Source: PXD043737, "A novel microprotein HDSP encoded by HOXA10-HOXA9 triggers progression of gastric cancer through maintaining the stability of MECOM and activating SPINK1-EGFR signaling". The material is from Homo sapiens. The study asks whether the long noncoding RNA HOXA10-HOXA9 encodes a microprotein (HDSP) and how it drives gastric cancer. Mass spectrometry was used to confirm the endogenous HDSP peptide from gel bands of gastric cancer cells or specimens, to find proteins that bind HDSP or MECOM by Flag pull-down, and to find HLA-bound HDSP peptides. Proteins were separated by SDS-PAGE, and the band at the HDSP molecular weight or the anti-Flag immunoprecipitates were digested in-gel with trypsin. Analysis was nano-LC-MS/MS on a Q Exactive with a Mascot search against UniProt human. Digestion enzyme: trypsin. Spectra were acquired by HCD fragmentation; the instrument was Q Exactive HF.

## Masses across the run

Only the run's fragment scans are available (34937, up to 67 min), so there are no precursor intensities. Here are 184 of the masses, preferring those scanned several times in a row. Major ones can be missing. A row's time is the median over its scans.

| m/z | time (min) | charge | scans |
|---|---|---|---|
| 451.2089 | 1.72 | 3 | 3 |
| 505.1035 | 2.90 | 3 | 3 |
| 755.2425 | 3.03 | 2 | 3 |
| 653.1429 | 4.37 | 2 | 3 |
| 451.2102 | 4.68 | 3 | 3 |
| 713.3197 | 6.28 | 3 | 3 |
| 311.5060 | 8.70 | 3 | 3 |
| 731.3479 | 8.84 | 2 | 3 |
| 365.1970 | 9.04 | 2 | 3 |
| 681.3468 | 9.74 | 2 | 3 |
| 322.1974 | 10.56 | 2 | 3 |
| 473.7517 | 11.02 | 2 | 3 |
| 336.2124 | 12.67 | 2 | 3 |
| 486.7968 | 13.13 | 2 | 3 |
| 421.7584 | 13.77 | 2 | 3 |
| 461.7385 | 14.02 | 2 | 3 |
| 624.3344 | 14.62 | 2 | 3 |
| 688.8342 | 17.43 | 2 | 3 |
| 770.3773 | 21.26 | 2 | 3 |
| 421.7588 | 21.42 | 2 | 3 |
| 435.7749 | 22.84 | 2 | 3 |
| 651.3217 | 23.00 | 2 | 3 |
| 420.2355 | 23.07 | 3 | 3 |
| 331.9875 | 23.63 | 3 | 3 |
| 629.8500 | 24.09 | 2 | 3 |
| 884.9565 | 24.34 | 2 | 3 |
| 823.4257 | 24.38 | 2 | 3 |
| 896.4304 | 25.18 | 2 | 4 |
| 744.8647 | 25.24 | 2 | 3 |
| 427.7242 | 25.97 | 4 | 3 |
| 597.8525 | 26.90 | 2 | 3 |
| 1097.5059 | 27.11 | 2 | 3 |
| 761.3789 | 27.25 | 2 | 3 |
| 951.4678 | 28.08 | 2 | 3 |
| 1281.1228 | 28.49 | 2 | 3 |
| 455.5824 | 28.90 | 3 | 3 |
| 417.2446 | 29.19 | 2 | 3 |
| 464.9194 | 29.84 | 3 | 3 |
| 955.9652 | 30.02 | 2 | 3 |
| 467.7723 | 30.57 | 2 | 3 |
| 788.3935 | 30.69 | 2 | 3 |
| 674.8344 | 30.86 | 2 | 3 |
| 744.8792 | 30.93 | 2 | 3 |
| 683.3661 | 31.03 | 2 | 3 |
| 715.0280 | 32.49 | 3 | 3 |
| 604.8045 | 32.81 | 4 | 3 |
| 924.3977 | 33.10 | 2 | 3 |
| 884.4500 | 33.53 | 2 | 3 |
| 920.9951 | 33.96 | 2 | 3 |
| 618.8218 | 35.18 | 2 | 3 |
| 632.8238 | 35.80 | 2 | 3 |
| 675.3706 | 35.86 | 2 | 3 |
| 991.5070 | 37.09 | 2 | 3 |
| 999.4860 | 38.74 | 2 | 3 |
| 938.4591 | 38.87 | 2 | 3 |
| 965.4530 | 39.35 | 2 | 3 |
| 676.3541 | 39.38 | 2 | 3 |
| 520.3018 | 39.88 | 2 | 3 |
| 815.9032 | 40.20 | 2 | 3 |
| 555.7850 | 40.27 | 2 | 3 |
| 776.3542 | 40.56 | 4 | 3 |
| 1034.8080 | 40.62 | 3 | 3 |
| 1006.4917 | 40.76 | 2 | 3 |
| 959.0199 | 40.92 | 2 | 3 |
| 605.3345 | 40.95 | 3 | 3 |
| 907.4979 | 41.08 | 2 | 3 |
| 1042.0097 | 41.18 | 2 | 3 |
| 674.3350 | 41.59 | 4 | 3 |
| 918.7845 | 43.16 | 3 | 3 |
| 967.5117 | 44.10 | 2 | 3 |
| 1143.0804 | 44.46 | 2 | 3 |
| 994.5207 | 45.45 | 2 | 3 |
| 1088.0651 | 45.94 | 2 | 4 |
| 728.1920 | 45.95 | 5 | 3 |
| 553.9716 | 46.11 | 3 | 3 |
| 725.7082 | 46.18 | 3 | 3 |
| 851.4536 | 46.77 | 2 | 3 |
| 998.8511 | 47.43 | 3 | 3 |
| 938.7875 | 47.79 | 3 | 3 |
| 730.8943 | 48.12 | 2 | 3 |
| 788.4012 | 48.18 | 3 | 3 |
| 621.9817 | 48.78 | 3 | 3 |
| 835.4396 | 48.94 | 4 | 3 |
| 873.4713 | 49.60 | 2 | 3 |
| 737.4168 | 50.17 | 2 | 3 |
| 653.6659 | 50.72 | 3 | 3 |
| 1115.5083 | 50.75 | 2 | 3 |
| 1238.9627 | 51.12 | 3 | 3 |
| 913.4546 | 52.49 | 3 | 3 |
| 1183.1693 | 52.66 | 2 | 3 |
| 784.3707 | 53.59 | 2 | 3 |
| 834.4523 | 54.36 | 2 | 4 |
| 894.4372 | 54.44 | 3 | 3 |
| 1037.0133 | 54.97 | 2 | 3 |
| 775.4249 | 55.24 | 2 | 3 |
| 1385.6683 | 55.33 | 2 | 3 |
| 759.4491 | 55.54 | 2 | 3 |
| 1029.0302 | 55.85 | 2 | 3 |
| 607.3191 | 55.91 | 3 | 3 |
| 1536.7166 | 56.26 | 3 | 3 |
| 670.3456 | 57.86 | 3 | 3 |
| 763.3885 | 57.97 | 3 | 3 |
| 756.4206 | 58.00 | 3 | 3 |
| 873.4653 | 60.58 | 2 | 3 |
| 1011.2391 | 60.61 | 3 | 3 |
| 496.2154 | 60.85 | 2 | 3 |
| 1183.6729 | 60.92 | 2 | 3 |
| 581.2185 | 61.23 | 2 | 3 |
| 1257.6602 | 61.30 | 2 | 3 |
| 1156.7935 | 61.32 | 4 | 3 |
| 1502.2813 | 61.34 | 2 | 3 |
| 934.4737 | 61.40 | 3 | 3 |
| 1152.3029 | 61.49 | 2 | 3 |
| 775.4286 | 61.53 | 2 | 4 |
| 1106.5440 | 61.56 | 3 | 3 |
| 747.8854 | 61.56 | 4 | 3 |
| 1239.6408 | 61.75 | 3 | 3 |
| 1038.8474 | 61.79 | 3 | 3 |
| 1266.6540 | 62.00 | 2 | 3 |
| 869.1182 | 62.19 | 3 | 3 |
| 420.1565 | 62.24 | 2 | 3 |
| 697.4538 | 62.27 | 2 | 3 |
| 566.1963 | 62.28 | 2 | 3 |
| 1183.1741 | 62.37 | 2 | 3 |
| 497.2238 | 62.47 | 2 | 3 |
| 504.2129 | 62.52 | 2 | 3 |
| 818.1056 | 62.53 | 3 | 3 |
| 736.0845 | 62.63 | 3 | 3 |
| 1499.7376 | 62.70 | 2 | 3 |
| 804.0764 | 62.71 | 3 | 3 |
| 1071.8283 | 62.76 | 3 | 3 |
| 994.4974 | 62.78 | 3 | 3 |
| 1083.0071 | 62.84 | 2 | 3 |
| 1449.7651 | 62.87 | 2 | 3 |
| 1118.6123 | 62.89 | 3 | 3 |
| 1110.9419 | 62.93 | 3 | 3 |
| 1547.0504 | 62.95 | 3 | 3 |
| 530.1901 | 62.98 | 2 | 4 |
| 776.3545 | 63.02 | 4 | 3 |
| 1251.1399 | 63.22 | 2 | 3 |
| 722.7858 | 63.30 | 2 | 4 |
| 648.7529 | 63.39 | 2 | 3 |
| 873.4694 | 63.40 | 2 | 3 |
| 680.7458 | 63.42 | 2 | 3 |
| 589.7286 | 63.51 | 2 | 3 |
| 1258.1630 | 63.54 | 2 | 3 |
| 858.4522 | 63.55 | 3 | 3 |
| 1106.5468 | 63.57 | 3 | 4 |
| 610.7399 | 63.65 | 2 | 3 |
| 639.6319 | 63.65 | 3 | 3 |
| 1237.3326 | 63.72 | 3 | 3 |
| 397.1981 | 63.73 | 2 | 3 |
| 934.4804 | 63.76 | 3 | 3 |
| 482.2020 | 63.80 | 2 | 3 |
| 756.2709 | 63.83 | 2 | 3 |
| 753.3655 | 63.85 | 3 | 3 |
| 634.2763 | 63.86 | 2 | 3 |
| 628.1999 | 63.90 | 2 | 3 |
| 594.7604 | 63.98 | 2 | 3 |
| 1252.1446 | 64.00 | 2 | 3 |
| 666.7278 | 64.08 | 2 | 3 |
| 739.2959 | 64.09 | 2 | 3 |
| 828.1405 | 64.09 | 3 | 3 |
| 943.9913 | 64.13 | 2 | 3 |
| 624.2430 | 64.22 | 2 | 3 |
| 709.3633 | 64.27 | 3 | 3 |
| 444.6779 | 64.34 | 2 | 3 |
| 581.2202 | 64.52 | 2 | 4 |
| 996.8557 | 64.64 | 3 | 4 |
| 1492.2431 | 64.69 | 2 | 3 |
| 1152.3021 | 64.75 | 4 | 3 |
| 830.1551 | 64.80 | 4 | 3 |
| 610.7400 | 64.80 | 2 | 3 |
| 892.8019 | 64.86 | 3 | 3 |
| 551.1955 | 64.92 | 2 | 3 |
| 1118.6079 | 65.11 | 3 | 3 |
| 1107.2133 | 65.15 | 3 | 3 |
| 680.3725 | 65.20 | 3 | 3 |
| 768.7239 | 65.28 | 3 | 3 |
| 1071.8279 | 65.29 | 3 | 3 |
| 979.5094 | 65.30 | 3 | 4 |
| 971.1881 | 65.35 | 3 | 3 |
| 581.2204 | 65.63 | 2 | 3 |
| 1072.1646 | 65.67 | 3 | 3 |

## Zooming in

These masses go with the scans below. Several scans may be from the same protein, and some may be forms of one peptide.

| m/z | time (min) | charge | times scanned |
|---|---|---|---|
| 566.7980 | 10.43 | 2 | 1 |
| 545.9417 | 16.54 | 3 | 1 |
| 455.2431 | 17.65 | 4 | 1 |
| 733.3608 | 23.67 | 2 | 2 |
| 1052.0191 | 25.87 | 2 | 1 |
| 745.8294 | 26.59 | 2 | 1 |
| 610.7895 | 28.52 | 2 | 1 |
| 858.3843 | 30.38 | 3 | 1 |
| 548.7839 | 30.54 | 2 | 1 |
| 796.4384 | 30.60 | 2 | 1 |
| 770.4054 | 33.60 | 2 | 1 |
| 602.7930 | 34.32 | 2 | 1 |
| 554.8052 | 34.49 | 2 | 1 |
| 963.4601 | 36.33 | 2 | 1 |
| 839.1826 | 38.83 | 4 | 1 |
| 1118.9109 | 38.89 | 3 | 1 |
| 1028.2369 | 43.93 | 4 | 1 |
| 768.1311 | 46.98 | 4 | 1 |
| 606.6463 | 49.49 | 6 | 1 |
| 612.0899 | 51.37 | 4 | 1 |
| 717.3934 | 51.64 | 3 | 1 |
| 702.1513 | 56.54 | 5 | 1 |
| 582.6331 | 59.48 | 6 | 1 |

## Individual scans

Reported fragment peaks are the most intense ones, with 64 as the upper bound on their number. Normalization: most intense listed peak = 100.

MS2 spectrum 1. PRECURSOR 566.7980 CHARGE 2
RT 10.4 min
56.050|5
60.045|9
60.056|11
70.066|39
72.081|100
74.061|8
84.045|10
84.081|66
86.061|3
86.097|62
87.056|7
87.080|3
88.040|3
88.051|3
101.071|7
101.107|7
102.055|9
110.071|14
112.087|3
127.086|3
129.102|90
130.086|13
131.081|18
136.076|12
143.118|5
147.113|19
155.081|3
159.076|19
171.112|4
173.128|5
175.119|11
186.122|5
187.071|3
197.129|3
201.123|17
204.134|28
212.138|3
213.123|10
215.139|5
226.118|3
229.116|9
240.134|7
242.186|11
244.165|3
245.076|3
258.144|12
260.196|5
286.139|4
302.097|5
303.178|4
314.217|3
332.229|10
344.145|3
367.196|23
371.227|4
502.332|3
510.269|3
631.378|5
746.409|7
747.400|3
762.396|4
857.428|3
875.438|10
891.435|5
Proposed peptide: SAVEDEGLKGK (0.99)
Fragment ions: {"y1": 147.113, "y2": 204.134, "y3": 332.229, "y5": 502.332, "y6": 631.378, "y7": 746.409, "y8": 875.438, "b2": 159.076, "b3": 258.144, "y1-18": 129.102, "y1-17": 130.086, "y2-18": 186.122, "y3-18": 314.217, "y8-18": 857.428, "b3-18": 240.134, "a1": 60.045, "a2": 131.081, "internal AV-28": 143.118, "internal AV": 171.112, "internal EG": 187.071, "internal VE-28": 201.123, "internal VE": 229.116, "internal LK": 242.186, "internal ED": 245.076, "internal DEG": 302.097, "internal VED": 344.145, "Imm-V": 72.081, "Imm-E-18": 84.045, "Imm-K-17": 84.081, "Imm-L/I": 86.097, "Imm-D": 88.040, "Imm-K": 101.107, "Imm-E": 102.055}

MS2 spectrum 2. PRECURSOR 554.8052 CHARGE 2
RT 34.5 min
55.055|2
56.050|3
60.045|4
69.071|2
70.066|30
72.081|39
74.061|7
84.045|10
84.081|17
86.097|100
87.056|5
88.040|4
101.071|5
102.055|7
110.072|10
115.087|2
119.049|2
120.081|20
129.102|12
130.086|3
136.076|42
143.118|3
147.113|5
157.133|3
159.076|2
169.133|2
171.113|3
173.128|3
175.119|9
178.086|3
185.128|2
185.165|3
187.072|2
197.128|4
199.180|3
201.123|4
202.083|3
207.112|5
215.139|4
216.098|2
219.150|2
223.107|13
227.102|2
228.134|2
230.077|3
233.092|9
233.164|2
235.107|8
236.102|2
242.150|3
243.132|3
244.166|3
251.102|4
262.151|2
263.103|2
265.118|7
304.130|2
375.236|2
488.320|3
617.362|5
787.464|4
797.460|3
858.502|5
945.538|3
Proposed peptide: YSAGLELLSR (0.99)
Fragment ions: {"y1": 175.119, "y2": 262.151, "y3": 375.236, "y4": 488.320, "y5": 617.362, "y7": 787.464, "y8": 858.502, "y9": 945.538, "b2": 251.102, "b2-18": 233.092, "b3-18": 304.130, "a2": 223.107, "internal GL-28": 143.118, "internal SA": 159.076, "internal GL": 171.113, "internal LS-28": 173.128, "internal LS": 201.123, "internal LE-28": 215.139, "internal SAG": 216.098, "internal AGL": 242.150, "internal LE": 243.132, "Imm-S": 60.045, "Imm-E-18": 84.045, "Imm-L/I": 86.097, "Imm-E": 102.055, "Imm-Y": 136.076}

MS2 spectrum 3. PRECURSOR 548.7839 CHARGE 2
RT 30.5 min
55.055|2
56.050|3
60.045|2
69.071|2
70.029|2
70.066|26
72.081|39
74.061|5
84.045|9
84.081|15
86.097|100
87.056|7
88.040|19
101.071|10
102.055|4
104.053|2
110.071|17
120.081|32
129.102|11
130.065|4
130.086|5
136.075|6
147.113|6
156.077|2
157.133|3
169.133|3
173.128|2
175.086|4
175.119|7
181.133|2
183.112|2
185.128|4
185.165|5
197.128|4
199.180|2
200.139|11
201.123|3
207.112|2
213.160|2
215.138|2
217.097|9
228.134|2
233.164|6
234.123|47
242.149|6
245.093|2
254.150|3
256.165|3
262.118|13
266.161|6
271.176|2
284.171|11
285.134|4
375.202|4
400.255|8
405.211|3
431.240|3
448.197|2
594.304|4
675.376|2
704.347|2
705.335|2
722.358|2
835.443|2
Proposed peptide: NFIQYFHK (0.99)
Fragment ions: {"y1": 147.113, "y2": 284.171, "y3": 431.240, "y4": 594.304, "y5": 722.358, "y6": 835.443, "b2": 262.118, "b3": 375.202, "y1-18": 129.102, "y1-17": 130.086, "y2-18": 266.161, "y5-17": 705.335, "b2-17": 245.093, "a1": 87.056, "a2": 234.123, "internal IQ": 242.149, "internal FH": 285.134, "internal IQY": 405.211, "internal YFH": 448.197, "Imm-Q-17": 84.045, "Imm-K-17": 84.081, "Imm-L/I": 86.097, "Imm-Q": 101.071, "Imm-H": 110.071, "Imm-F": 120.081, "Imm-Y": 136.075}

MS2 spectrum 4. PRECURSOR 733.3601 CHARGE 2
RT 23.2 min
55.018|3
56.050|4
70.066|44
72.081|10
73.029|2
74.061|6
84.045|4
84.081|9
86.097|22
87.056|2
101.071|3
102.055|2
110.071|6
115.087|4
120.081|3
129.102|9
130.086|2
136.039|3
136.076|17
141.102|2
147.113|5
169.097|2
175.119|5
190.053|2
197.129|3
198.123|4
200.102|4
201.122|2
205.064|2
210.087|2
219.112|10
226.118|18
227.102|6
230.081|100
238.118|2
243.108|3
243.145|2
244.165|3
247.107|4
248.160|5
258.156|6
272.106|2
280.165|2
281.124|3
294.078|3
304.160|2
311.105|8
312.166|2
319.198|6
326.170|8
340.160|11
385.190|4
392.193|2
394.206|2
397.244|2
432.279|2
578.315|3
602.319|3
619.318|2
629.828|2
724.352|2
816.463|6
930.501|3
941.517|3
Proposed peptide: YM[+15.9949]PQNPC[+71.0371]IIATK (0.99)
Fragment ions: {"y1": 147.113, "y2": 248.160, "y3": 319.198, "y4": 432.279, "y7": 816.463, "y8": 930.501, "y10^2": 578.315, "b2": 311.105, "y1-18": 129.102, "y1-17": 130.086, "b2-64": 247.107, "precursor-18^2": 724.352, "internal PQN": 340.160, "internal PC[+71.0371]I": 385.190, "Imm-P": 70.066, "Imm-T": 74.061, "Imm-Q-17": 84.045, "Imm-K-17": 84.081, "Imm-L/I": 86.097, "Imm-N": 87.056, "Imm-Q": 101.071, "Imm-Y": 136.076}

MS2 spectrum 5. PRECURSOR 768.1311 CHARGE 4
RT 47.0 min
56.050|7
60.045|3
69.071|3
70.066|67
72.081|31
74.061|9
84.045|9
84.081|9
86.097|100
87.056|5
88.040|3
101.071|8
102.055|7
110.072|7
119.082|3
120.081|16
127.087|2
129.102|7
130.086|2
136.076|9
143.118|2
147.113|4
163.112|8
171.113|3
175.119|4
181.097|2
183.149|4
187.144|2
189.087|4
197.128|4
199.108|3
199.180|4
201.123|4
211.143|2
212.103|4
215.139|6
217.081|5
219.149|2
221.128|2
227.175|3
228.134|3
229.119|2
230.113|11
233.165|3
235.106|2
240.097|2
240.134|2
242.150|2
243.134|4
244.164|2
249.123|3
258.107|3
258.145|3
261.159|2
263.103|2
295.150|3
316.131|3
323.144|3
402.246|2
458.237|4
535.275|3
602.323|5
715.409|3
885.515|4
Proposed peptide: ELEQVC[+71.0371]NPIISGLYQGAGGPGPGGFGAQGPK (0.60); or something else (0.40)
Fragment ions: {"y1": 147.113, "y1^2": 74.061, "y2": 244.164, "y10^2": 458.237, "y12^2": 535.275, "b2": 243.134, "y1-18": 129.102, "y1-17": 130.086, "a1": 102.055, "a2": 215.139, "internal GL-28": 143.118, "internal GL": 171.113, "internal PI-28": 183.149, "internal II-28": 199.180, "internal IS": 201.123, "internal PI": 211.143, "internal NP": 212.103, "internal II": 227.175, "internal QV": 228.134, "internal EQ-18": 240.097, "internal ISG-18": 240.134, "internal EQ": 258.107, "internal ISG": 258.145, "Imm-S": 60.045, "Imm-P": 70.066, "Imm-V": 72.081, "Imm-E-18": 84.045, "Imm-K-17": 84.081, "Imm-L/I": 86.097, "Imm-N": 87.056, "Imm-Q": 101.071, "Imm-F": 120.081, "Imm-Y": 136.076}
Looks chimeric with: TQTSDPAM[+15.9949]LPTM[+15.9949]IGLLAEAGVR, 3+, precursor 768.72. Ions: y1 175.119, b2 230.113, y4 402.246, y6 602.323, y7 715.409, y9 885.515

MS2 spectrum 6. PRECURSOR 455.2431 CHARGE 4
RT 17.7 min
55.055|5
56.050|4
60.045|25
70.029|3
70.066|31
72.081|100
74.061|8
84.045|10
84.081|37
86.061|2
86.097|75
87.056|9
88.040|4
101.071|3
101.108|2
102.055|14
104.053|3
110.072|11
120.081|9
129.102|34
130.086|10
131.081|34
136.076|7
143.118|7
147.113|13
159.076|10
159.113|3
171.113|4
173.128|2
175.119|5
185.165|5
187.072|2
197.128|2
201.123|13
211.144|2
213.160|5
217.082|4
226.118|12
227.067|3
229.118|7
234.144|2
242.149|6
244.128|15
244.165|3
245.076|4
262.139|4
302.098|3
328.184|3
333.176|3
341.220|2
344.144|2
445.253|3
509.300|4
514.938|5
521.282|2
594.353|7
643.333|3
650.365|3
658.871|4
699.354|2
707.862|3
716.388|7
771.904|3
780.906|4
Proposed peptide: SAVEDEGLKGK[+42.0470]ISEADK (0.75); or SAVEDEGLK[+42.0470]GKISEADK (0.10); or something else (0.15)
Fragment ions (first sequence): {"y1": 147.113, "y1^2": 74.061, "y2": 262.139, "y3": 333.176, "y8^2": 445.253, "y9^2": 509.300, "y11^2": 594.353, "y12^2": 658.871, "y13^2": 716.388, "y14^2": 780.906, "b2": 159.076, "y1-18": 129.102, "y1-17": 130.086, "y2-18": 244.128, "y12-17^2": 650.365, "y14-18^2": 771.904, "a1": 60.045, "a2": 131.081, "internal AV-28": 143.118, "internal AV": 171.113, "internal IS-28": 173.128, "internal EG": 187.072, "internal IS": 201.123, "internal SE": 217.082, "internal ED-18": 227.067, "internal VE": 229.118, "internal ED": 245.076, "internal DEG": 302.098, "internal VED": 344.144, "Imm-V": 72.081, "Imm-E-18": 84.045, "Imm-K-17": 84.081, "Imm-L/I": 86.097, "Imm-D": 88.040, "Imm-K": 101.108, "Imm-E": 102.055}

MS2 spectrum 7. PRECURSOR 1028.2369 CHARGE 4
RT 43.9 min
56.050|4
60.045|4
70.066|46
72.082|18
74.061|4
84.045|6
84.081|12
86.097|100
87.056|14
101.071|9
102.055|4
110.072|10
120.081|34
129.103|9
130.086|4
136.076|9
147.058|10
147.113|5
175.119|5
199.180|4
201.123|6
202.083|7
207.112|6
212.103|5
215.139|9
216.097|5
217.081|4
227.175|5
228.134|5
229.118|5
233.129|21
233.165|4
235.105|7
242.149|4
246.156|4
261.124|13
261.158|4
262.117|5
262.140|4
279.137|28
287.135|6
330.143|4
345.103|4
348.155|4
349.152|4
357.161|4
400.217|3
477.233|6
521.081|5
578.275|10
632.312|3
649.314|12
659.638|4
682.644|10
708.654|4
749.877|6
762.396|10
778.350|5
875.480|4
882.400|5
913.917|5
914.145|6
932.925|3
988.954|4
Proposed peptide: SNNTSKPSHSVDAHTAEVNC[+71.0371]LSFNPYSEFILATGSADK (0.90)
Fragment ions: {"y1": 147.113, "y1^2": 74.061, "y2": 262.140, "y5": 477.233, "y6": 578.275, "y7": 649.314, "y8": 762.396, "y9": 875.480, "y14^2": 749.877, "b2": 202.083, "b17^2": 882.400, "b19^2": 988.954, "b19^3": 659.638, "y1-18": 129.103, "y1-17": 130.086, "a1": 60.045, "internal IL-28": 199.180, "internal LS": 201.123, "internal SF-28": 207.112, "internal NP": 212.103, "internal NT": 216.097, "internal SE": 217.081, "internal IL": 227.175, "internal EV": 229.118, "internal PY-28": 233.129, "internal FI-28": 233.165, "internal SF": 235.105, "internal PY": 261.124, "internal FI": 261.158, "internal FN": 262.117, "internal NNT": 330.143, "internal PYS": 348.155, "internal SFN": 349.152, "internal SKPS": 400.217, "Imm-P": 70.066, "Imm-V": 72.082, "Imm-E-18": 84.045, "Imm-K-17": 84.081, "Imm-L/I": 86.097, "Imm-N": 87.056, "Imm-E": 102.055, "Imm-H": 110.072, "Imm-F": 120.081, "Imm-Y": 136.076}

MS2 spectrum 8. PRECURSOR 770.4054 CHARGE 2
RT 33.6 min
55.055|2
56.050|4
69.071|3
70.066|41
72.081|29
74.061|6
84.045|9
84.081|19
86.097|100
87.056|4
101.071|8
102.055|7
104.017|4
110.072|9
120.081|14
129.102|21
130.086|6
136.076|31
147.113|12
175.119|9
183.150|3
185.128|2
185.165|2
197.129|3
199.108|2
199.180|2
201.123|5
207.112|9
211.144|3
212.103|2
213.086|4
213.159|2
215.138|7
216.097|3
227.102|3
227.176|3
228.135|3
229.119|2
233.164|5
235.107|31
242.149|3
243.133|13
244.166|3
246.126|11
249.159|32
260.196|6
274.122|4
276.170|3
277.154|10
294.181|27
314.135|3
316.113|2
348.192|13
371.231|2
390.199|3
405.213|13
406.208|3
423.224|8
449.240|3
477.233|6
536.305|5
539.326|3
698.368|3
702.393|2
Proposed peptide: not identified

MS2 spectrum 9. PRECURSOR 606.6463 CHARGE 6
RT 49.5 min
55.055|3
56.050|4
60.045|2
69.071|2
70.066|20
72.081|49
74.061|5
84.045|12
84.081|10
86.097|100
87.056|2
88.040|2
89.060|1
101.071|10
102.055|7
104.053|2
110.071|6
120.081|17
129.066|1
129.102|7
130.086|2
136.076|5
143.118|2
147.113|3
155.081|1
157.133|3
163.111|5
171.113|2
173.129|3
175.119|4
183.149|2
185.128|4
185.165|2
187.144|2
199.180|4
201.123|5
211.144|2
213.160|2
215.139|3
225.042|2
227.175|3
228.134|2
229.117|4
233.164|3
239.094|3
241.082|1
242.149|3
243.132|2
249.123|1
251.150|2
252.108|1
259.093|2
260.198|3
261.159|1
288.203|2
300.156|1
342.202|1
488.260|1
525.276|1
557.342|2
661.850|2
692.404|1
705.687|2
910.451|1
Proposed peptide: KMALIQM[+15.9949]GSVEEAVQALIDLHNHDLGENHHLR (0.50); or KM[+15.9949]ALIQMGSVEEAVQALIDLHNHDLGENHHLR (0.10); or something else (0.40)
Fragment ions (first sequence): {"y1": 175.119, "y2": 288.203, "y8^2": 488.260, "y15^2": 910.451, "internal AV-28": 143.118, "internal AL-28": 157.133, "internal AV": 171.113, "internal AL": 185.128, "internal LI-28": 199.180, "internal VE-28": 201.123, "internal LI": 227.175, "internal VQ": 228.134, "internal VE": 229.117, "internal EE-18": 241.082, "internal IQ": 242.149, "internal LH": 251.150, "internal HN": 252.108, "internal EE": 259.093, "internal EAV": 300.156, "internal LID": 342.202, "Imm-S": 60.045, "Imm-V": 72.081, "Imm-E-18": 84.045, "Imm-K-17": 84.081, "Imm-L/I": 86.097, "Imm-N": 87.056, "Imm-D": 88.040, "Imm-Q": 101.071, "Imm-E": 102.055, "Imm-M": 104.053, "Imm-H": 110.071}

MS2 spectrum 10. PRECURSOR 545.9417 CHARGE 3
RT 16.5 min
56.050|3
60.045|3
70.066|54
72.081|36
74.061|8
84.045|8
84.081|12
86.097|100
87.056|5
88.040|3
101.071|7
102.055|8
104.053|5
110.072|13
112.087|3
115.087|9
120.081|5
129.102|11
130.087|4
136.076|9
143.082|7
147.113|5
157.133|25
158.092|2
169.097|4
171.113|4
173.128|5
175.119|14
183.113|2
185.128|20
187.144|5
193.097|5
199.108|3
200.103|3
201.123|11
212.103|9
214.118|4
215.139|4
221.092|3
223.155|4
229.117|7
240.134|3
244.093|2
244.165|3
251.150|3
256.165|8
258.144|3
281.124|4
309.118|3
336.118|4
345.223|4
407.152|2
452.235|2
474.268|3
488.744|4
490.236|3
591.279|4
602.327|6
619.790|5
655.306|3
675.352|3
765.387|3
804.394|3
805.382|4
Proposed peptide: unknown

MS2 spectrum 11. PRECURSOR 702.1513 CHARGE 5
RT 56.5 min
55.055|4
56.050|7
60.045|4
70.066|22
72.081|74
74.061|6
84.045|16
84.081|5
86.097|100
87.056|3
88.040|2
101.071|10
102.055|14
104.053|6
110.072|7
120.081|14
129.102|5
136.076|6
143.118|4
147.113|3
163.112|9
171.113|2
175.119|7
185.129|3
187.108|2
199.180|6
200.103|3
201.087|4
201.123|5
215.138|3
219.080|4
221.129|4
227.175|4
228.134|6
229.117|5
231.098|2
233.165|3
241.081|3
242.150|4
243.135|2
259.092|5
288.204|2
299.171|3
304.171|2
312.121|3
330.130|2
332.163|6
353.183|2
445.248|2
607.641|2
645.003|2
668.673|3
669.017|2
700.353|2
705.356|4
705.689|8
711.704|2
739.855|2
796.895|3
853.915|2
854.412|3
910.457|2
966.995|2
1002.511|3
Proposed peptide: M[+15.9949]ALIQMGSVEEAVQALIDLHNHDLGENHHLR (0.90)
Fragment ions: {"y1": 175.119, "y2": 288.204, "y12^2": 739.855, "y14^2": 853.915, "y15^2": 910.457, "y16^2": 966.995, "y16^3": 645.003, "y17^2": 1002.511, "y17^3": 668.673, "b2": 219.080, "b3": 332.163, "b4": 445.248, "a3": 304.171, "internal AV-28": 143.118, "internal AV": 171.113, "internal AL": 185.129, "internal SV": 187.108, "internal LI-28": 199.180, "internal QA": 200.103, "internal EA": 201.087, "internal VE-28": 201.123, "internal LI": 227.175, "internal VQ": 228.134, "internal VE": 229.117, "internal EE-28": 231.098, "internal EE-18": 241.081, "internal IQ": 242.150, "internal EE": 259.092, "internal AVQ": 299.171, "internal EEA-18": 312.121, "internal EEA": 330.130, "Imm-S": 60.045, "Imm-V": 72.081, "Imm-E-18": 84.045, "Imm-L/I": 86.097, "Imm-N": 87.056, "Imm-D": 88.040, "Imm-Q": 101.071, "Imm-E": 102.055, "Imm-M": 104.053, "Imm-H": 110.072, "y14^2+i": 854.412}

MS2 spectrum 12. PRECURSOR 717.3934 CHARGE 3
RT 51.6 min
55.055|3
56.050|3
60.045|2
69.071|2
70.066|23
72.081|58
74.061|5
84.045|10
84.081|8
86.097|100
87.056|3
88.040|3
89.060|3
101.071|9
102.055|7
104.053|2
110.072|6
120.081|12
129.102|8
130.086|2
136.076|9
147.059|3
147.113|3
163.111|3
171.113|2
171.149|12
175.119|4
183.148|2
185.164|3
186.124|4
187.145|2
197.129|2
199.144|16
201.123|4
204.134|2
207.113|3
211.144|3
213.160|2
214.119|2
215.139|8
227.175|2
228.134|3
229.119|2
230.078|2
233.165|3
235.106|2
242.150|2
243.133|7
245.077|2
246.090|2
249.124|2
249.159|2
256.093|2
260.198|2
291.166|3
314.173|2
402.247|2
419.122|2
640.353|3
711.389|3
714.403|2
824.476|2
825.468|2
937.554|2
Proposed peptide: VVIEAC[+71.0371]DELGIILAHTNLR (0.90)
Fragment ions: {"y1": 175.119, "y3": 402.247, "y5": 640.353, "y6": 711.389, "y7": 824.476, "y8": 937.554, "b2": 199.144, "a2": 171.149, "internal LG": 171.113, "internal VI-28": 185.164, "internal VI": 213.160, "internal IE-28": 215.139, "internal II": 227.175, "internal NL": 228.134, "internal IE": 243.133, "internal DE": 245.077, "internal AC[+71.0371]": 246.090, "internal IEA": 314.173, "internal C[+71.0371]DE": 419.122, "Imm-V": 72.081, "Imm-T": 74.061, "Imm-E-18": 84.045, "Imm-L/I": 86.097, "Imm-N": 87.056, "Imm-D": 88.040, "Imm-E": 102.055, "Imm-H": 110.072}

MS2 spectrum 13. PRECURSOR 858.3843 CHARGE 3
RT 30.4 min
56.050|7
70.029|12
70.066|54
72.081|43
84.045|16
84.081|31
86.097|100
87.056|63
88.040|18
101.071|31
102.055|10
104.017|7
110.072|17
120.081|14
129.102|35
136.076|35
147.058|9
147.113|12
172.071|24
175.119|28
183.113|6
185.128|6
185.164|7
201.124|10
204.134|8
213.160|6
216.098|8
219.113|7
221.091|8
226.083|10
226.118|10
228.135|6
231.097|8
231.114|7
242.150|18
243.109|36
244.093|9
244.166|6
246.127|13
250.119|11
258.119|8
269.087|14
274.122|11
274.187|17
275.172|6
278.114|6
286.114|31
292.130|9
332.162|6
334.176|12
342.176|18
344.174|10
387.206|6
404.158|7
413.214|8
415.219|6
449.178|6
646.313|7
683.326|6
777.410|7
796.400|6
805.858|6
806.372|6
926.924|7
Proposed peptide: NGNYC[+71.0371]VLQMDQSYKPDENEVR (0.90)
Fragment ions: {"y1": 175.119, "y2": 274.187, "y5": 646.313, "y13^2": 805.858, "b2": 172.071, "b3": 286.114, "b4": 449.178, "b3-17": 269.087, "a1": 87.056, "a3": 258.119, "internal VL-28": 185.164, "internal VL": 213.160, "internal QS": 216.098, "internal LQ": 242.150, "internal DQ": 244.093, "internal C[+71.0371]V-28": 246.127, "internal NY-28": 250.119, "internal C[+71.0371]V": 274.122, "internal NY": 278.114, "internal C[+71.0371]VL": 387.206, "Imm-P": 70.066, "Imm-V": 72.081, "Imm-E-18": 84.045, "Imm-K-17": 84.081, "Imm-L/I": 86.097, "Imm-D": 88.040, "Imm-Q": 101.071, "Imm-E": 102.055, "Imm-Y": 136.076}

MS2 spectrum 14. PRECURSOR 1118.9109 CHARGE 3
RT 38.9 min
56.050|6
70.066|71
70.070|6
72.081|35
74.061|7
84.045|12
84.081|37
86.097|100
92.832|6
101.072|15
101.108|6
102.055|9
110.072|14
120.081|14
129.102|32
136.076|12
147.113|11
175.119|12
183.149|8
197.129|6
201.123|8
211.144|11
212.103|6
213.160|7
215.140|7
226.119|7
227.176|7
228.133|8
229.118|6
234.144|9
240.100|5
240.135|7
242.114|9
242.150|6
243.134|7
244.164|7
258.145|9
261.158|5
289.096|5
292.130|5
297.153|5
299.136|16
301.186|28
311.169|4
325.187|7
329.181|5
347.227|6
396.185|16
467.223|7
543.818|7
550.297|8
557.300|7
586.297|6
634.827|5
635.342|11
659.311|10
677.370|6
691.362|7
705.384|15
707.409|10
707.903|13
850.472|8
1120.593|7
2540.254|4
Proposed peptide: RKELEQVC[+71.0371]NPIISGLYQGAGGPGPGGFGAQGPK picked at isotope +1 (0.55); or something else (0.45)
Fragment ions: {"y1": 147.113, "y1^2": 74.061, "y2": 244.164, "y3": 301.186, "y6": 557.300, "b9^2": 586.297, "b10^2": 634.827, "b11^2": 691.362, "y1-18": 129.102, "internal GGP": 212.103, "internal ISG-18": 240.135, "internal ISG": 258.145, "internal NPI": 325.187, "Imm-P": 70.066, "Imm-V": 72.081, "Imm-E-18": 84.045, "Imm-K-17": 84.081, "Imm-L/I": 86.097, "Imm-Q": 101.072, "Imm-K": 101.108, "Imm-E": 102.055, "Imm-F": 120.081, "Imm-Y": 136.076}

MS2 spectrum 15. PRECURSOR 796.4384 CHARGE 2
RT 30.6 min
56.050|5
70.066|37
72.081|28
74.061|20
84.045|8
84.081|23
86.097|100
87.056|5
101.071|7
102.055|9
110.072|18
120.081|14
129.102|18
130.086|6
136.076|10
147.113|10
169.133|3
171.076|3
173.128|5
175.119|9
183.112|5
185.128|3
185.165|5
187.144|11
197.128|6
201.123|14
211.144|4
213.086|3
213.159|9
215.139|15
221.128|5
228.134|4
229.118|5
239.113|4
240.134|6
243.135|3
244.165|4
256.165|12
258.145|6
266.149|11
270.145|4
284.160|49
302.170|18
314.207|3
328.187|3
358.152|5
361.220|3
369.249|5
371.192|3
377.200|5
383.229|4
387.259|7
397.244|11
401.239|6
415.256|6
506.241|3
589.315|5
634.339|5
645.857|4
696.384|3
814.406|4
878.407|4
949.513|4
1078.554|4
Proposed peptide: LSTLVETTLKETEK (0.99)
Fragment ions: {"y1": 147.113, "y3": 377.200, "y4": 506.241, "y5": 634.339, "y8": 949.513, "y9": 1078.554, "y10^2": 589.315, "y11^2": 645.857, "y12^2": 696.384, "b2": 201.123, "b3": 302.170, "b4": 415.256, "y1-18": 129.102, "y1-17": 130.086, "y2-18": 258.145, "b2-18": 183.112, "b3-18": 284.160, "b4-18": 397.244, "a2": 173.128, "a4": 387.259, "internal LV-28": 185.165, "internal TL-28": 187.144, "internal TL-18": 197.128, "internal LV": 213.159, "internal TL": 215.139, "internal VE": 229.118, "internal TLV": 314.207, "internal STLV": 401.239, "Imm-V": 72.081, "Imm-T": 74.061, "Imm-E-18": 84.045, "Imm-K-17": 84.081, "Imm-L/I": 86.097, "Imm-E": 102.055}

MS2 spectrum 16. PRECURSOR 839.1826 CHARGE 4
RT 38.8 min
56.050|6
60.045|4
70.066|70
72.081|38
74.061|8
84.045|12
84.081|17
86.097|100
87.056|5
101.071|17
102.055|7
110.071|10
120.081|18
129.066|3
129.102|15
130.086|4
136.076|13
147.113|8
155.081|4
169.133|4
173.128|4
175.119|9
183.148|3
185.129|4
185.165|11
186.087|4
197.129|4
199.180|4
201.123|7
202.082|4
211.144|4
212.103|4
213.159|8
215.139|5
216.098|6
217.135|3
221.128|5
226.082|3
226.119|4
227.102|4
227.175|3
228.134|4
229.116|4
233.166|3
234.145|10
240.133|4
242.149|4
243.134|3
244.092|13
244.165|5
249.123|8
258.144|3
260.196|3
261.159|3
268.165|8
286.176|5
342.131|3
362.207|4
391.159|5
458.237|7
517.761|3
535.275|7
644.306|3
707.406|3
Proposed peptide: RKELEQVC[+71.0371]NPIISGLYQGAGGPGPGGFGAQGPK (0.60); or something else (0.40)
Fragment ions: {"y1": 147.113, "y1^2": 74.061, "y2": 244.165, "y10^2": 458.237, "y12^2": 535.275, "y1-18": 129.102, "y1-17": 130.086, "internal GA": 129.066, "internal GP": 155.081, "internal IS-28": 173.128, "internal PI-28": 183.148, "internal QG": 186.087, "internal II-28": 199.180, "internal IS": 201.123, "internal PI": 211.144, "internal NP": 212.103, "internal EL-28": 215.139, "internal II": 227.175, "internal QV": 228.134, "internal KE-18": 240.133, "internal EL": 243.134, "internal KE": 258.144, "Imm-S": 60.045, "Imm-P": 70.066, "Imm-V": 72.081, "Imm-E-18": 84.045, "Imm-K-17": 84.081, "Imm-L/I": 86.097, "Imm-N": 87.056, "Imm-Q": 101.071, "Imm-E": 102.055, "Imm-F": 120.081, "Imm-Y": 136.076}

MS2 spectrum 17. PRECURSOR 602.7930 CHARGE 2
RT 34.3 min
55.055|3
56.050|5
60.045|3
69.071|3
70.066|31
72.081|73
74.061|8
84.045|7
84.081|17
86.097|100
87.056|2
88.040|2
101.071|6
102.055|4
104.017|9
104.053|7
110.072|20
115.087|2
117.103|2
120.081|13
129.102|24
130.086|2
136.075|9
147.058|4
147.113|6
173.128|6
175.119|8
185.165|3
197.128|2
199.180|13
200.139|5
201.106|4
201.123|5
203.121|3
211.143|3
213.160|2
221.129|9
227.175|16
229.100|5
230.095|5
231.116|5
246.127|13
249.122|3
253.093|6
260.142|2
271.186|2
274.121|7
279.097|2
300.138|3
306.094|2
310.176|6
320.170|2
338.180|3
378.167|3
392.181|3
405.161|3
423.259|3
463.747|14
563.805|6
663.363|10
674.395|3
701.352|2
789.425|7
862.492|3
Proposed peptide: VC[+71.0371]MVYDLYK (0.99)
Fragment ions: {"y1": 147.113, "y2": 310.176, "y3": 423.259, "y5": 701.352, "b2": 274.121, "b3": 405.161, "y1-18": 129.102, "y1-17": 130.086, "a2": 246.127, "internal MV-28": 203.121, "internal MV": 231.116, "internal YD": 279.097, "internal C[+71.0371]M": 306.094, "internal VYD": 378.167, "internal YDL": 392.181, "Imm-V": 72.081, "Imm-K-17": 84.081, "Imm-L/I": 86.097, "Imm-D": 88.040, "Imm-M": 104.053, "Imm-Y": 136.075}

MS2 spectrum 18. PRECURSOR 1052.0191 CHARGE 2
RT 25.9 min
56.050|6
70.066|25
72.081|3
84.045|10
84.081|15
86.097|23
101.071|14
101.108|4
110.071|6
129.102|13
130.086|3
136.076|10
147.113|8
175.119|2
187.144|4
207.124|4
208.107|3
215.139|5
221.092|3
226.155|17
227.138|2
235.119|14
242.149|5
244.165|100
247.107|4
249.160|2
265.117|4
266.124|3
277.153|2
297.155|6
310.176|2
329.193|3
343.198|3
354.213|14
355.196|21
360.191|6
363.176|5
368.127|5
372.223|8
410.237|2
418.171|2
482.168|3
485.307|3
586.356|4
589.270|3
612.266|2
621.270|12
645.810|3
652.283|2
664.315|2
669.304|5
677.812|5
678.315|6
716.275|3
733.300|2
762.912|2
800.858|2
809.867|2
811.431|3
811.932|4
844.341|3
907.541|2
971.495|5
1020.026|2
Proposed peptide: YGM[+15.9949]NPHQTPAQLYTLQPK (0.99)
Fragment ions: {"y1": 147.113, "y2": 244.165, "y3": 372.223, "y4": 485.307, "y5": 586.356, "y13^2": 762.912, "y14^2": 811.431, "b2": 221.092, "b3": 368.127, "b4": 482.168, "b6": 716.275, "b7": 844.341, "b11^2": 621.270, "b12^2": 677.812, "b14^2": 809.867, "y1-18": 129.102, "y1-17": 130.086, "y2-18": 226.155, "y2-17": 227.138, "y3-18": 354.213, "y3-17": 355.196, "b4-64": 418.171, "b6-64": 652.283, "b11-18^2": 612.266, "b12-17^2": 669.304, "b14-18^2": 800.858, "internal TL-28": 187.144, "internal PH-28": 207.124, "internal TL": 215.139, "internal PH": 235.119, "internal QL": 242.149, "internal YT-18": 247.107, "internal LY-28": 249.160, "internal YT": 265.117, "internal HQ": 266.124, "internal LY": 277.153, "internal PAQ": 297.155, "internal TLQ": 343.198, "internal PHQ": 363.176, "internal PAQL": 410.237, "Imm-P": 70.066, "Imm-Q-17": 84.045, "Imm-K-17": 84.081, "Imm-L/I": 86.097, "Imm-Q": 101.071, "Imm-K": 101.108, "Imm-H": 110.071, "Imm-Y": 136.076, "b12^2+i": 678.315, "y14^2+i": 811.932}

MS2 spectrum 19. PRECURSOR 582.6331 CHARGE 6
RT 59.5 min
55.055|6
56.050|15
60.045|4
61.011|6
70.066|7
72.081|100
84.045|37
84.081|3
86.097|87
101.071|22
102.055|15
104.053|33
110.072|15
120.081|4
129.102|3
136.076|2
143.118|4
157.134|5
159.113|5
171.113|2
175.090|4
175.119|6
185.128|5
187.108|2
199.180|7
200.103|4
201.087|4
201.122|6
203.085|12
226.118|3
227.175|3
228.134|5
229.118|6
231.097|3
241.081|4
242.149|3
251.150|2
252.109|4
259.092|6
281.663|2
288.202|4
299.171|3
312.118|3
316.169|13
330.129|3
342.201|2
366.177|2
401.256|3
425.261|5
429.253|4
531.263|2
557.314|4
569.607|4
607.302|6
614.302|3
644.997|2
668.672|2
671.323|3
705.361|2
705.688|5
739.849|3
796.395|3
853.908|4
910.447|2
Compared with scan 11, this peptide measures about 15.97 Da lighter. Shared peaks include scan 11's y1, y2, y12^2, y14^2, y15^2, y16^3 and y17^3.
Proposed peptide: MALIQMGSVEEAVQALIDLHNHDLGENHHLR (0.99)
Fragment ions: {"y1": 175.119, "y2": 288.202, "y3": 425.261, "y4^2": 281.663, "y10^2": 614.302, "y11^2": 671.323, "y12^2": 739.849, "y13^2": 796.395, "y13^3": 531.263, "y14^2": 853.908, "y14^3": 569.607, "y15^2": 910.447, "y15^3": 607.302, "y16^3": 644.997, "y17^3": 668.672, "b2": 203.085, "b3": 316.169, "b4": 429.253, "b5": 557.314, "a2": 175.090, "a4": 401.256, "internal AV-28": 143.118, "internal AL-28": 157.134, "internal SV-28": 159.113, "internal AV": 171.113, "internal AL": 185.128, "internal SV": 187.108, "internal LI-28": 199.180, "internal QA": 200.103, "internal EA": 201.087, "internal VE-28": 201.122, "internal LI": 227.175, "internal VQ": 228.134, "internal VE": 229.118, "internal EE-28": 231.097, "internal EE-18": 241.081, "internal IQ": 242.149, "internal LH": 251.150, "internal HN": 252.109, "internal EE": 259.092, "internal AVQ": 299.171, "internal EEA-18": 312.118, "internal EEA": 330.129, "internal LID": 342.201, "internal DLH": 366.177, "Imm-S": 60.045, "Imm-V": 72.081, "Imm-E-18": 84.045, "Imm-L/I": 86.097, "Imm-Q": 101.071, "Imm-E": 102.055, "Imm-M": 104.053, "Imm-H": 110.072}

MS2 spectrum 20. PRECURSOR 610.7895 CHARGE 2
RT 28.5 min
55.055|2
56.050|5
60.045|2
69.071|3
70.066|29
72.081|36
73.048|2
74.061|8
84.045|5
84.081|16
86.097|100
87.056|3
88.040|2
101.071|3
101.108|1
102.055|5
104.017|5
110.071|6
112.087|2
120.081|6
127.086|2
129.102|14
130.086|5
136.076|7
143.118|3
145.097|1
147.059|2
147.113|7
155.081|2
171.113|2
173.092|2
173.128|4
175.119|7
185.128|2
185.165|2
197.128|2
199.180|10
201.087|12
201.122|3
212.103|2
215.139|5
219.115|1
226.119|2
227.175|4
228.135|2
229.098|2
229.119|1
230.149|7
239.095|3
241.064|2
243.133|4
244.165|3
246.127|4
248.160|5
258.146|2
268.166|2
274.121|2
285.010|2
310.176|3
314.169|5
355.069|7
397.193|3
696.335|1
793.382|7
Compared with scan 17, the neutral mass is about 15.99 Da heavier. Shared peaks include that scan's b2, y1 and y2.
Proposed peptide: VC[+71.0371]M[+15.9949]VYDLYK (0.90)
Fragment ions: {"y1": 147.113, "y2": 310.176, "b2": 274.121, "y1-18": 129.102, "y1-17": 130.086, "a2": 246.127, "internal DL-28": 201.122, "internal DL": 229.119, "Imm-V": 72.081, "Imm-K-17": 84.081, "Imm-L/I": 86.097, "Imm-D": 88.040, "Imm-K": 101.108, "Imm-Y": 136.076}

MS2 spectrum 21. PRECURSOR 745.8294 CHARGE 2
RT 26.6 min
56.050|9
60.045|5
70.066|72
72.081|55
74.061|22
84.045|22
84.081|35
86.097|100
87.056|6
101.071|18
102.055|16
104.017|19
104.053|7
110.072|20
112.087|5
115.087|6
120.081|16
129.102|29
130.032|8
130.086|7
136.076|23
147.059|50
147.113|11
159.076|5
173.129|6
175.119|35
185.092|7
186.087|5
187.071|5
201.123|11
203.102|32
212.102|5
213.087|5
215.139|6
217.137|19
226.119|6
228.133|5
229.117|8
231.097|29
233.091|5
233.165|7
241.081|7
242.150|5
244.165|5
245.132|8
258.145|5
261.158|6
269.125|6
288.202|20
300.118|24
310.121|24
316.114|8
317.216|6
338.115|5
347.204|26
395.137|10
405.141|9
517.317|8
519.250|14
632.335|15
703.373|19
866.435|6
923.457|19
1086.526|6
Proposed peptide: TEC[+71.0371]YGYALGDATR (0.99)
Fragment ions: {"y1": 175.119, "y3": 347.204, "y5": 519.250, "y6": 632.335, "y7": 703.373, "y8": 866.435, "y9": 923.457, "y10": 1086.526, "b2": 231.097, "b3": 405.141, "b2-18": 213.087, "a1": 74.061, "a2": 203.102, "internal ALG": 242.150, "internal C[+71.0371]YG": 395.137, "Imm-E-18": 84.045, "Imm-L/I": 86.097, "Imm-E": 102.055, "Imm-R-17": 112.087, "Imm-Y": 136.076}

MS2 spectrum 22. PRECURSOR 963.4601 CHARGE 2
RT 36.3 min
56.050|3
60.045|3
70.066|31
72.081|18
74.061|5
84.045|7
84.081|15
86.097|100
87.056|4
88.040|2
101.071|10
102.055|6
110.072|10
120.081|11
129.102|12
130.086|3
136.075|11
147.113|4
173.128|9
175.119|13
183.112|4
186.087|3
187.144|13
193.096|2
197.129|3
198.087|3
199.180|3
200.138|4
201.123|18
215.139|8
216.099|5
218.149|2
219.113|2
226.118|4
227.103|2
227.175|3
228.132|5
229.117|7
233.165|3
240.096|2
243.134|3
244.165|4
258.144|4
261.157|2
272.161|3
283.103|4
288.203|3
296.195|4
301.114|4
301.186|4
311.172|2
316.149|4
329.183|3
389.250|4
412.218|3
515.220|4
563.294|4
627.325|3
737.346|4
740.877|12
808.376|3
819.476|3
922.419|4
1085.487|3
Proposed peptide: LSLDGQNIYNAC[+71.0371]C[+71.0371]TLR (0.99)
Fragment ions: {"y1": 175.119, "y2": 288.203, "y3": 389.250, "y4": 563.294, "y5": 737.346, "y6": 808.376, "y7": 922.419, "y8": 1085.487, "b2": 201.123, "b2-18": 183.112, "b3-18": 296.195, "a2": 173.128, "internal DGQ": 301.114, "internal SLD": 316.149, "Imm-S": 60.045, "Imm-T": 74.061, "Imm-Q-17": 84.045, "Imm-L/I": 86.097, "Imm-N": 87.056, "Imm-D": 88.040, "Imm-Q": 101.071, "Imm-Y": 136.075}

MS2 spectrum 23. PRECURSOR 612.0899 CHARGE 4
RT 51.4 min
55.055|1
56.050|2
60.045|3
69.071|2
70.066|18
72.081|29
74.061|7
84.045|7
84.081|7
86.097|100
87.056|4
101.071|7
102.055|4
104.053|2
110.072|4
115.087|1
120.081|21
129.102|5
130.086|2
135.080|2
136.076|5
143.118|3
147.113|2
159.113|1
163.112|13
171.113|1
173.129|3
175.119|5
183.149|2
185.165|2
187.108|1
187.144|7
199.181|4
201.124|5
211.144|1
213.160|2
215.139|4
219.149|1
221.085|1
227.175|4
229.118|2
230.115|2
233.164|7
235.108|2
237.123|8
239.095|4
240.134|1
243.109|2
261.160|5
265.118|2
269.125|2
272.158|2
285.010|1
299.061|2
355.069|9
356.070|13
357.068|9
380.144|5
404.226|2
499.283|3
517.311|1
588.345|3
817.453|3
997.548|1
Proposed peptide: LFVTGLFSLNQDIPAFKEHLR (0.60); or something else (0.40)
Fragment ions: {"y1": 175.119, "y8": 997.548, "y8^2": 499.283, "b2": 261.160, "a2": 233.164, "internal GL-28": 143.118, "internal GL": 171.113, "internal VT-28": 173.129, "internal IP-28": 183.149, "internal VT": 201.124, "internal IP": 211.144, "internal DI": 229.118, "internal FS": 235.108, "internal NQ": 243.109, "internal TGL": 272.158, "Imm-S": 60.045, "Imm-P": 70.066, "Imm-V": 72.081, "Imm-T": 74.061, "Imm-E-18": 84.045, "Imm-K-17": 84.081, "Imm-L/I": 86.097, "Imm-N": 87.056, "Imm-Q": 101.071, "Imm-E": 102.055, "Imm-H": 110.072, "Imm-F": 120.081}

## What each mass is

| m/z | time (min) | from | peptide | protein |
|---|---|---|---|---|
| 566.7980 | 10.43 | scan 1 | SAVEDEGLKGK | HSPA1A |
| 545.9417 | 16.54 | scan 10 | not assigned | - |
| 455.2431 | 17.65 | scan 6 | SAVEDEGLKGK[+42.0470]ISEADK (site uncertain) | HSPA1A |
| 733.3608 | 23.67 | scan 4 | YM[+15.9949]PQNPC[+71.0371]IIATK | RBBP4 |
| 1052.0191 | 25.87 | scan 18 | YGM[+15.9949]NPHQTPAQLYTLQPK | ATIC |
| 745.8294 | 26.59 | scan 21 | TEC[+71.0371]YGYALGDATR | PPP5C |
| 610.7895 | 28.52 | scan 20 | VC[+71.0371]M[+15.9949]VYDLYK | ATIC |
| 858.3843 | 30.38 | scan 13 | NGNYC[+71.0371]VLQMDQSYKPDENEVR | ATIC |
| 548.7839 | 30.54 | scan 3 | NFIQYFHK | EIF3L |
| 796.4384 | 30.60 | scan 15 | LSTLVETTLKETEK | PPP5C |
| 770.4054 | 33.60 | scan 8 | not assigned | - |
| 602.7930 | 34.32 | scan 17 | VC[+71.0371]MVYDLYK | ATIC |
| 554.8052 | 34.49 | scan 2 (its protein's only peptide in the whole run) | YSAGLELLSR | DTNBP1 (rests on one peptide) |
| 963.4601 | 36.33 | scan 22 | LSLDGQNIYNAC[+71.0371]C[+71.0371]TLR | PTBP1 |
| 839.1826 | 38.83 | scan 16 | RKELEQVC[+71.0371]NPIISGLYQGAGGPGPGGFGAQGPK (uncertain) | HSPA1A, if the peptide is right |
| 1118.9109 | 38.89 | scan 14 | RKELEQVC[+71.0371]NPIISGLYQGAGGPGPGGFGAQGPK picked at isotope +1 (uncertain) | HSPA1A, if the peptide is right |
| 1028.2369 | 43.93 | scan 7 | SNNTSKPSHSVDAHTAEVNC[+71.0371]LSFNPYSEFILATGSADK | RBBP4 |
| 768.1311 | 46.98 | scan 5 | ELEQVC[+71.0371]NPIISGLYQGAGGPGPGGFGAQGPK (uncertain) | HSPA1A, if the peptide is right |
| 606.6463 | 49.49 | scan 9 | KMALIQM[+15.9949]GSVEEAVQALIDLHNHDLGENHHLR (uncertain) | PTBP1, if the peptide is right |
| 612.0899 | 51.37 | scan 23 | LFVTGLFSLNQDIPAFKEHLR (uncertain) | XPO1, if the peptide is right |
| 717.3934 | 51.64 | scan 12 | VVIEAC[+71.0371]DELGIILAHTNLR | ATIC |
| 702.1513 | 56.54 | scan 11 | M[+15.9949]ALIQMGSVEEAVQALIDLHNHDLGENHHLR | PTBP1 |
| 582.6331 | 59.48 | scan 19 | MALIQMGSVEEAVQALIDLHNHDLGENHHLR | PTBP1 |

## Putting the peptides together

- Scans 1 and 6: 2 peptides of Heat shock 70 kDa protein 1A (HSPA1A, P0DMV8). These scans cover residues 551-567 of its 641 residues. Scans 5, 14 and 16 may belong here too.
- Scans 4 and 7: 2 peptides of Histone-binding protein RBBP4 (RBBP4, Q09028). These scans cover residues 132-143 and 259-296 of its 425 residues.
- Scans 11, 19 and 22: 2 peptides of Polypyrimidine tract-binding protein 1 (PTBP1, P26599). These scans cover residues 239-254 and 519-549 of its 557 residues. Scan 9 may belong here too.
- Scans 12, 13, 17, 18 and 20: 4 peptides of Bifunctional purine biosynthesis protein ATIC (ATIC, P31939). These scans cover residues 208-225, 286-294, 359-379 and 570-588 of its 592 residues.
- Scans 15 and 21: 2 peptides of Serine/threonine-protein phosphatase 5 (PPP5C, P53041). These scans cover residues 75-87 and 223-236 of its 499 residues.